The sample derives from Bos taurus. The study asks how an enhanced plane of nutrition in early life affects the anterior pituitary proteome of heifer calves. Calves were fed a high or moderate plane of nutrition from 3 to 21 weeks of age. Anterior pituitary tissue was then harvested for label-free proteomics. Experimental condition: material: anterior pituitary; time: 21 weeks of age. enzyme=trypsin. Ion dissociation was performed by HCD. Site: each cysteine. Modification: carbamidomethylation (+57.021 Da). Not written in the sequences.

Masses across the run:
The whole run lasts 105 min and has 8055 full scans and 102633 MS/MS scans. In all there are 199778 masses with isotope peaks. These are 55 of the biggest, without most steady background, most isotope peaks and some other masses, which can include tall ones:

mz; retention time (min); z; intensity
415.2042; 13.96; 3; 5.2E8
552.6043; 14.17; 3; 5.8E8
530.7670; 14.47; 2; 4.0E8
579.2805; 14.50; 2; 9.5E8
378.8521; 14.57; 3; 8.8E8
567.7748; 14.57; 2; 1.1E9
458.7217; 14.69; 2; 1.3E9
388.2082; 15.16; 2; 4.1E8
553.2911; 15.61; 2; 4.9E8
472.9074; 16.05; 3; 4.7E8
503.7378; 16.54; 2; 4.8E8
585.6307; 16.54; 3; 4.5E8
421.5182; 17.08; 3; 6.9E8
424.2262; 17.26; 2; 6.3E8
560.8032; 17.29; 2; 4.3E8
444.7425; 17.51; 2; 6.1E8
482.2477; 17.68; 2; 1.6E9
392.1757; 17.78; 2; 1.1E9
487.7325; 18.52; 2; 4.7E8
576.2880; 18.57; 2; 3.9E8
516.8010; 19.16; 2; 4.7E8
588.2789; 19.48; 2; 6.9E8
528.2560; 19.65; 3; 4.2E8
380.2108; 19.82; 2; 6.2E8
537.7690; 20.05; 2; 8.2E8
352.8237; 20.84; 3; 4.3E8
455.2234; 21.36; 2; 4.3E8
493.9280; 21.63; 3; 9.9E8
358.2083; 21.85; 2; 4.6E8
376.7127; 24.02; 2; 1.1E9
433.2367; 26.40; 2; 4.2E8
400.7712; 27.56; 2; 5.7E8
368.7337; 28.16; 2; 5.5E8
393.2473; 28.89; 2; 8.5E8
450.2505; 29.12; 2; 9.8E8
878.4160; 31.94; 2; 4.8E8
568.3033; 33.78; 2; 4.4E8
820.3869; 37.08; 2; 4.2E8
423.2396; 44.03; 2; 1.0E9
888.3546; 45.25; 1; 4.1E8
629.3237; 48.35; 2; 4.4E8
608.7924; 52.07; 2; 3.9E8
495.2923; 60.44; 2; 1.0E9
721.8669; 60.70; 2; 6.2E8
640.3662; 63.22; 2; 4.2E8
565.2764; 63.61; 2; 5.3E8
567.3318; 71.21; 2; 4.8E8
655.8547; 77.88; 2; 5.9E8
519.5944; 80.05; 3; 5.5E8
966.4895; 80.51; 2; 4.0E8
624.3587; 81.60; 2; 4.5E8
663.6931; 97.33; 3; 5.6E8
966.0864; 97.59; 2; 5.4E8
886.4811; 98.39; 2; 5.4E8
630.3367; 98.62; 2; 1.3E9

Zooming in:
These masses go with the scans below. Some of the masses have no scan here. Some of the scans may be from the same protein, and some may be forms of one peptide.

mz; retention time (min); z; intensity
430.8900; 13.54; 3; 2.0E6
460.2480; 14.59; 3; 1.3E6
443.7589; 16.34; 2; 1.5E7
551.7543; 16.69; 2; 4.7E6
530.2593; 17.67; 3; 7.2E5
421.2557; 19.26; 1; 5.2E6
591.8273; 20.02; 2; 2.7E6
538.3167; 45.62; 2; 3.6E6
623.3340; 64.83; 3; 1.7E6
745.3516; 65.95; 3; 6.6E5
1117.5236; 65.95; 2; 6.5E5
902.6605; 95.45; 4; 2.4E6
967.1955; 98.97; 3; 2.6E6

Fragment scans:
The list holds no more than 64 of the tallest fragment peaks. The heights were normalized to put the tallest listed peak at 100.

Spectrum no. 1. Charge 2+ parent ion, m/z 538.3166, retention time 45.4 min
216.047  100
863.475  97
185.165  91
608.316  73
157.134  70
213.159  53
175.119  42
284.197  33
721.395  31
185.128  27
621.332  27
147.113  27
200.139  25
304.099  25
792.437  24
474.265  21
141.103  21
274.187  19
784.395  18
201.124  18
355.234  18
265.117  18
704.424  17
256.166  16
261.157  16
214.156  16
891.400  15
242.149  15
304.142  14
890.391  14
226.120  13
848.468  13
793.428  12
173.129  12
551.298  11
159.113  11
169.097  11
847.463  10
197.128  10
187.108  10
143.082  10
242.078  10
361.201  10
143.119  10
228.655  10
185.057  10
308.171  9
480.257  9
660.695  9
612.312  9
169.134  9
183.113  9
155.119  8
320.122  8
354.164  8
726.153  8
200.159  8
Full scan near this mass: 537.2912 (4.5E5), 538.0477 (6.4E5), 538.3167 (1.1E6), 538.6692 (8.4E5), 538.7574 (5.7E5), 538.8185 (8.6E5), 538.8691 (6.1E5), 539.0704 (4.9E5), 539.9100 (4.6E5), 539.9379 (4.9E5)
Assigned peaks:
175.119	y(1)
480.257	y(4)
551.298	y(5)
608.316	y(6)
721.395	y(7)
361.201	y(7)++
792.437	y(8)
863.475	y(9)
213.159	b(2)
284.197	b(3)
355.234	b(4)
185.165	a(2)
242.149	internal-VAA
256.166	internal-AAL
Assignment: LVAALGAYAAR
P(correct): 99%
Protein: Protein tyrosine phosphatase receptor type N2 (PTPRN2, F1MDF8)

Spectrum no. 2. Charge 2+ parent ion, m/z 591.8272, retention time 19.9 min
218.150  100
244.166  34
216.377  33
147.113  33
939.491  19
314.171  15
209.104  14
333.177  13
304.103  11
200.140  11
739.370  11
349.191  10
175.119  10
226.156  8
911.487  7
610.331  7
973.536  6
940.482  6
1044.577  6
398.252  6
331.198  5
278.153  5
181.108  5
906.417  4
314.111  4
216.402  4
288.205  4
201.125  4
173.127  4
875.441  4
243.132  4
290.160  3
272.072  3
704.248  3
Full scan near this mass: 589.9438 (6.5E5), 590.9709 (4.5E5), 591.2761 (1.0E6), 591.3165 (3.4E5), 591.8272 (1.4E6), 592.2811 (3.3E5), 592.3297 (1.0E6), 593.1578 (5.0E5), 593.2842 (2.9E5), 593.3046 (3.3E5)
Assigned peaks:
147.113	y(1)
244.166	y(2)
331.198	y(3)
398.252	b(3)
610.331	b(5)
739.370	b(6)
939.491	b(8)
226.156	y(2)-H2O
314.171	y(3)-NH3
Assignment: RLQPDELSPK
P(correct): 99%
Protein: Protein tyrosine phosphatase receptor type N2 (PTPRN2, F1MDF8)

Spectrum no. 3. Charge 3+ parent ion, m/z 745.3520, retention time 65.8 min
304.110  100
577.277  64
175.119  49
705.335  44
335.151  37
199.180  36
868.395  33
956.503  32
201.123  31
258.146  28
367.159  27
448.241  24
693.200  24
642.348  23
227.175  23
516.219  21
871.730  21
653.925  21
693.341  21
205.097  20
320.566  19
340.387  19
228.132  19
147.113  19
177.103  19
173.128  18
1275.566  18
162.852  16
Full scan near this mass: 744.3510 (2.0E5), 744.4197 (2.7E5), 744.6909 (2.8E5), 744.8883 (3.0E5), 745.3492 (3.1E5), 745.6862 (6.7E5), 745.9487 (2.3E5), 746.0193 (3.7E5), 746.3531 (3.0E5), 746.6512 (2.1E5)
Assigned peaks:
175.119	y(1)
335.151	y(2)
448.241	y(3)
577.277	y(4)
705.335	y(5)
868.395	y(6)
201.123	b(2)
258.146	b(3)
642.348	b(7)
173.128	a(2)
367.159	internal-DPGP
Assignment: LSGLVGDPGPDATDAYQELCR
P(correct): 90%
Protein: Protein tyrosine phosphatase receptor type N2 (PTPRN2, F1MDF8)

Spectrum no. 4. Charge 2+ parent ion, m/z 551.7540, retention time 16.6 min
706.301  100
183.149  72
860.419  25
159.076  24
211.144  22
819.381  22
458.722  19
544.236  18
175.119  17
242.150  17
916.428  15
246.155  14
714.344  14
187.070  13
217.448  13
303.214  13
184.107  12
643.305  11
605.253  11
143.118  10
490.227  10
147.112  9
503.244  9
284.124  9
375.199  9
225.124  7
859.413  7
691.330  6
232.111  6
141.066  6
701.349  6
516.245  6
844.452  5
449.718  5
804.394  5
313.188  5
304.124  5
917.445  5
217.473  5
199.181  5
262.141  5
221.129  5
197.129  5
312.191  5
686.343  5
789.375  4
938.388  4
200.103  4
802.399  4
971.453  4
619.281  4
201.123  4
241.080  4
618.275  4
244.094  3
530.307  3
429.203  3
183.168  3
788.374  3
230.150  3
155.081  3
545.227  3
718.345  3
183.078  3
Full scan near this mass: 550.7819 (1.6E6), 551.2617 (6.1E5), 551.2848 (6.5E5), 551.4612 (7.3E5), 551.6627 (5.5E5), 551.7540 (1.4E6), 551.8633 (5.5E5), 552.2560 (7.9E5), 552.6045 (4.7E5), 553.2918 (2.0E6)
Assigned peaks:
175.119	y(1)
246.155	y(2)
375.199	y(3)
490.227	y(4)
605.253	y(5)
706.301	y(6)
819.381	y(7)
916.428	y(8)
458.722	y(8)++
187.070	b(2)
284.124	b(3)
449.718	y(8)-H2O++
159.076	a(2)
312.191	internal-PIT
Assignment: DAPITDDEAR
P(correct): 99%
Protein: Protein tyrosine phosphatase receptor type N2 (PTPRN2, F1MDF8)

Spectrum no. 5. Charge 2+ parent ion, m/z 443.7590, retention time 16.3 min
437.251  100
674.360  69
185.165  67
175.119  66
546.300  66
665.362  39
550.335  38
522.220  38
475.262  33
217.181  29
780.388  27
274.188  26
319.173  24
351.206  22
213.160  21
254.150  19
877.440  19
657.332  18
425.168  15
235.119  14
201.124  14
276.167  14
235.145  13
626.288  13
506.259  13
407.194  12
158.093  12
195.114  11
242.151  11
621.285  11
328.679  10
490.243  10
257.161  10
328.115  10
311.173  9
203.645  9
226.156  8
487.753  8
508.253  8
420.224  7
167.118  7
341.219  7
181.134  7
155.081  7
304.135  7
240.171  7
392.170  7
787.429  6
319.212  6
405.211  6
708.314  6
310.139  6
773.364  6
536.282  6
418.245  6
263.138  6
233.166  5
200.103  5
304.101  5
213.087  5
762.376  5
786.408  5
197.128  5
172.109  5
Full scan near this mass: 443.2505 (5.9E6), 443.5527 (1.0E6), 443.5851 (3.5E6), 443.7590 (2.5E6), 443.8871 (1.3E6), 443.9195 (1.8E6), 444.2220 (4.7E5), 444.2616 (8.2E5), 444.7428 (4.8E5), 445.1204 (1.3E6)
Assigned peaks:
175.119	y(1)
319.173	y(3)
418.245	y(4)
475.262	y(5)
546.300	y(6)
674.360	y(7)
213.160	b(2)
341.219	b(3)
158.093	y(1)-NH3
657.332	y(7)-NH3
328.679	y(7)-H2O++
550.335	b(6)-H2O
185.165	a(2)
172.109	internal-QA-CO
200.103	internal-QA
242.151	internal-LQ
Assignment: VLQAGVGSR
P(correct): 99%
Protein: Protein tyrosine phosphatase receptor type N2 (PTPRN2, F1MDF8)
Likely also present: KKPPPDDIYVR (3+, m/z 443.25): y(2) 274.188, y(3) 437.251, y(5) 665.362, y(6) 780.388, y(7) 877.440

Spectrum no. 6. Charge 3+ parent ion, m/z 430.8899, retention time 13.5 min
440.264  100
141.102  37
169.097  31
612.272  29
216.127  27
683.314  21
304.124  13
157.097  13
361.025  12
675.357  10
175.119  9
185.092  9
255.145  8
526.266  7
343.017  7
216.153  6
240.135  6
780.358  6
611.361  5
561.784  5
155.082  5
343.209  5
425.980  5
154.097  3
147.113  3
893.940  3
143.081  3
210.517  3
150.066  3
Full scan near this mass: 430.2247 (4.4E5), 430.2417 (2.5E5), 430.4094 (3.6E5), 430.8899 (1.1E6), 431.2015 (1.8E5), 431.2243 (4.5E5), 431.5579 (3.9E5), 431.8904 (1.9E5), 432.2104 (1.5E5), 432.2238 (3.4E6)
Assigned peaks:
175.119	y(1)
343.209	y(3)
440.264	y(4)
526.266	y(10)++
561.784	y(11)++
169.097	b(2)
240.135	b(3)
255.145	y(2)-NH3
141.102	a(2)
612.272	internal-PARDGD
Assignment: APAPARDGDPAPR
P(correct): 90%
Protein: Protein tyrosine phosphatase receptor type N2 (PTPRN2, F1MDF8)

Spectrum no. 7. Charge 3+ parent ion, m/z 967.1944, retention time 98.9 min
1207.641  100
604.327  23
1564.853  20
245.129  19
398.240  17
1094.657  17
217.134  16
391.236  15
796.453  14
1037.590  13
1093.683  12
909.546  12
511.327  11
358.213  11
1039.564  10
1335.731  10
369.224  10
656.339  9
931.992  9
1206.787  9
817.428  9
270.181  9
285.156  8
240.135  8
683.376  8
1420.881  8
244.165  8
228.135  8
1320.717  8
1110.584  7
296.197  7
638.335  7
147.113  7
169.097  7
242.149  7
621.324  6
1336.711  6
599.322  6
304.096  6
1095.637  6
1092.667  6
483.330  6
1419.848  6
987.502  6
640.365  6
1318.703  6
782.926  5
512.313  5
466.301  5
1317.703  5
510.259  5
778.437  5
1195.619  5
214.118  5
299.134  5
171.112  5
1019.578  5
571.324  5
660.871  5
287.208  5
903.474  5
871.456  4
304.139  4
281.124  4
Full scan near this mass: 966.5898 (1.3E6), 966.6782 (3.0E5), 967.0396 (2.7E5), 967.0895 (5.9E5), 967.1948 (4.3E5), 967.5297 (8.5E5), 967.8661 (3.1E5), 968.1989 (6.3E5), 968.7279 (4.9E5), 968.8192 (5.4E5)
Assigned peaks:
147.113	y(1)
391.236	y(3)
621.324	y(5)
871.456	y(7)
1039.564	y(9)
1110.584	y(10)
1207.641	y(11)
604.327	y(11)++
1320.717	y(12)
660.871	y(12)++
1564.853	y(14)
782.926	y(14)++
903.474	y(17)++
931.992	y(18)++
171.112	b(2)
270.181	b(3)
398.240	b(4)
511.327	b(5)
683.376	b(7)
796.453	b(8)
909.546	b(9)
1037.590	b(10)
1335.731	b(14)
817.428	y(15)-H2O++
987.502	y(19)-NH3++
778.437	b(8)-H2O
1019.578	b(10)-H2O
1317.703	b(14)-H2O
1318.703	b(14)-NH3
483.330	a(5)
169.097	internal-PA
217.134	internal-PF-CO
228.135	internal-VQ
240.135	internal-PAA
242.149	internal-QL
245.129	internal-PF
285.156	internal-GVQ
299.134	internal-GPGS
358.213	internal-PFL
599.322	internal-PGSPFL
Assignment: LGVQLGDLLQGPGSPFLPAAPHLTEPFK
P(correct): 99%
Protein: Protein tyrosine phosphatase receptor type N2 (PTPRN2, F1MDF8)

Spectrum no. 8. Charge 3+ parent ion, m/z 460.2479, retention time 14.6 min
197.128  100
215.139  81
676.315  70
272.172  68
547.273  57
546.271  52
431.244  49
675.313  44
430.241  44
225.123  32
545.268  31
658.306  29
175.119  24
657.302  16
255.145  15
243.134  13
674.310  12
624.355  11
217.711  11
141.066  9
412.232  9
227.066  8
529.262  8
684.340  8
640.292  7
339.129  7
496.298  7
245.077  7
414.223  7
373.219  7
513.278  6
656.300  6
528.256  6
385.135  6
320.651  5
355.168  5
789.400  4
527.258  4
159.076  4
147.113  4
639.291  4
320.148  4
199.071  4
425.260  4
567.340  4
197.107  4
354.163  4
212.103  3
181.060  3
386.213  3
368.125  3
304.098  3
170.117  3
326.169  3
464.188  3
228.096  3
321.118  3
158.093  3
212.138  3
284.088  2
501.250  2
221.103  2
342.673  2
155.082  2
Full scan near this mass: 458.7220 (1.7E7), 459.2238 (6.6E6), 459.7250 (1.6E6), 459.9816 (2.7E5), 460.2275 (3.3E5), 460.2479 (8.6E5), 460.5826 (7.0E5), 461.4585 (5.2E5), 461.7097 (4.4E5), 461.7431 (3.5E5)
Assigned peaks:
175.119	y(1)
425.260	y(3)
496.298	y(4)
567.340	y(5)
624.355	y(6)
513.278	b(5)
684.340	b(7)
342.673	b(7)++
158.093	y(1)-NH3
Assignment: RGAEVNGAGAALHR
P(correct): 90%
Protein: Protein tyrosine phosphatase receptor type N2 (PTPRN2, F1MDF8)
Likely also present: ELEDGTPR (2+, m/z 458.72): b(2) 243.134, y(2) 272.172, y(3) 373.219, y(4) 430.241, y(5) 545.268, y(6) 674.310

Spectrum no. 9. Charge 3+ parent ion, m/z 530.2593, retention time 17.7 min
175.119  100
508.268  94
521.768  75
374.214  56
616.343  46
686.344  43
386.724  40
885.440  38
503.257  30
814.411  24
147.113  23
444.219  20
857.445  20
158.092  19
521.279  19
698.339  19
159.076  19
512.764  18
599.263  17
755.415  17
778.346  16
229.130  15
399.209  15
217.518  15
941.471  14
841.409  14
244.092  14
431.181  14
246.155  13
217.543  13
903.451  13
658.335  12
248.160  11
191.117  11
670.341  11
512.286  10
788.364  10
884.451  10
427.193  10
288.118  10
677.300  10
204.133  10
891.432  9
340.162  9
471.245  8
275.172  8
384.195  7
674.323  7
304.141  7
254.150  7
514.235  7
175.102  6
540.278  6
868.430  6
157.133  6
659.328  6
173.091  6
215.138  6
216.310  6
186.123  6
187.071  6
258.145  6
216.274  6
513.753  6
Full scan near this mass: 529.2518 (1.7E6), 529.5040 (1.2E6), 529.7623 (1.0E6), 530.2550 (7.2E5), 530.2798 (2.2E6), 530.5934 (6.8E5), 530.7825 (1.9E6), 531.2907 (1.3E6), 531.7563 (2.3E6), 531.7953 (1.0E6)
Assigned peaks:
175.119	y(1)
399.209	y(3)
514.235	y(4)
677.300	y(5)
778.346	y(6)
891.432	y(7)
431.181	b(3)
698.339	b(6)
158.092	y(1)-NH3
670.341	a(6)
Assignment: NRCPAVLTYDHSR
P(correct): 99%
Protein: Protein tyrosine phosphatase receptor type N2 (PTPRN2, F1MDF8)

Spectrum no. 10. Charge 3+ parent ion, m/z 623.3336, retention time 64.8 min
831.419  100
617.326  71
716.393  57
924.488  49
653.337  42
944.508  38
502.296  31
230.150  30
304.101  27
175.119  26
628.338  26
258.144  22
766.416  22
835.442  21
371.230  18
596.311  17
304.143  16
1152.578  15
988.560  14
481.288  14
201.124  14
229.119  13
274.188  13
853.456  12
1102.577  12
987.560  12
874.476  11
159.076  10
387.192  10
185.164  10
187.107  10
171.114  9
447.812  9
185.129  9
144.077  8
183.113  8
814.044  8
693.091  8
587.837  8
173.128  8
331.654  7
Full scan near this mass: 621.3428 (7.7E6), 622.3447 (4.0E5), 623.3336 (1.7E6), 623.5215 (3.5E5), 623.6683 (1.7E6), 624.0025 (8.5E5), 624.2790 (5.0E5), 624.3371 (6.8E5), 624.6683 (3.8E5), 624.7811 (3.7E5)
Assigned peaks:
175.119	y(1)
274.188	y(2)
502.296	y(4)
617.326	y(5)
716.393	y(6)
831.419	y(7)
944.508	y(8)
1102.577	y(10)
481.288	b(5)
596.311	b(6)
653.337	b(7)
766.416	b(8)
853.456	b(9)
924.488	b(10)
628.338	y(12)-NH3++
835.442	b(9)-H2O
159.076	internal-SA
171.114	internal-GL
173.128	internal-LS-CO
183.113	internal-LS-H2O
185.129	internal-AL
201.124	internal-LS
229.119	internal-LD
258.144	internal-GLS
Assignment: RPAGVDGLSALDVDEVVR
P(correct): 99%
Protein: Protein tyrosine phosphatase receptor type N2 (PTPRN2, F1MDF8)

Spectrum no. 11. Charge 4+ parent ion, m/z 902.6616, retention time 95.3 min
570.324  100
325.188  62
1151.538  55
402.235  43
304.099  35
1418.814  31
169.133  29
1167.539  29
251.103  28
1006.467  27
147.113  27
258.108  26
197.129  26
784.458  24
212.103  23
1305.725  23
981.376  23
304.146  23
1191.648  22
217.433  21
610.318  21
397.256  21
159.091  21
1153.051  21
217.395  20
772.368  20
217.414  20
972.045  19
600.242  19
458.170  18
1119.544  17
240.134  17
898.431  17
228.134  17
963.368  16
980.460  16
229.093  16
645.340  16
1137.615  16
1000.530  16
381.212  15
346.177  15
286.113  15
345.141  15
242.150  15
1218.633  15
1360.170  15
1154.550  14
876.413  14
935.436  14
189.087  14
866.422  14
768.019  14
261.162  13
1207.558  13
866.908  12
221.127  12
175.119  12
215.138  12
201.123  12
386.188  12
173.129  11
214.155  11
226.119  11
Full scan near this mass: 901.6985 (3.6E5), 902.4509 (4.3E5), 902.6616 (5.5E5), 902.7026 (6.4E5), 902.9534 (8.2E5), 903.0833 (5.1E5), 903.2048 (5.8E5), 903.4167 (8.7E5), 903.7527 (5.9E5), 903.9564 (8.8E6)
Assigned peaks:
147.113	y(1)
397.256	y(3)
772.368	y(6)
935.436	y(7)
1006.467	y(8)
1119.544	y(9)
1218.633	y(10)
866.422	y(15)++
980.460	y(17)++
1151.538	y(20)++
768.019	y(20)+++
981.376	b(9)
258.108	b(3)-H2O
345.141	b(4)-H2O
963.368	b(9)-H2O
325.188	internal-PVQ
458.170	internal-PNMD
159.091	imm(W)
Assignment: SSTSSWSEEPVQPNMDISTGHMVLAYMEDHLK via the M+1 peak
P(correct): 90%
Protein: Protein tyrosine phosphatase receptor type N2 (PTPRN2, F1MDF8)

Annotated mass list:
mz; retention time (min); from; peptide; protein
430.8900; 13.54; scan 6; APAPARDGDPAPR; PTPRN2
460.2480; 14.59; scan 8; RGAEVNGAGAALHR; PTPRN2
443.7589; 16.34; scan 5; VLQAGVGSR; PTPRN2
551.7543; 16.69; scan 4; DAPITDDEAR; PTPRN2
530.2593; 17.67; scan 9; NRCPAVLTYDHSR; PTPRN2
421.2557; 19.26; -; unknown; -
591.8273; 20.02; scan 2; RLQPDELSPK; PTPRN2
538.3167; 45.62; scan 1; LVAALGAYAAR; PTPRN2
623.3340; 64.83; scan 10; RPAGVDGLSALDVDEVVR; PTPRN2
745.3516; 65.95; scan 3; LSGLVGDPGPDATDAYQELCR; PTPRN2
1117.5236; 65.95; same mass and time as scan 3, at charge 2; LSGLVGDPGPDATDAYQELCR; PTPRN2
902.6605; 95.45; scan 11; SSTSSWSEEPVQPNMDISTGHMVLAYMEDHLK via the M+1 peak; PTPRN2
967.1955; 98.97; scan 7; LGVQLGDLLQGPGSPFLPAAPHLTEPFK; PTPRN2

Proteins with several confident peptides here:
- Scans 1, 2, 3, 4, 5, 6, 7, 8, 9, 10 and 11: 11 peptides of Protein tyrosine phosphatase receptor type N2 (PTPRN2, F1MDF8). These scans cover residues 220-229, 239-249, 251-263, 293-302, 313-330, 354-367, 389-416, 572-580, 634-654, 692-723 and 757-769 of its 998 residues.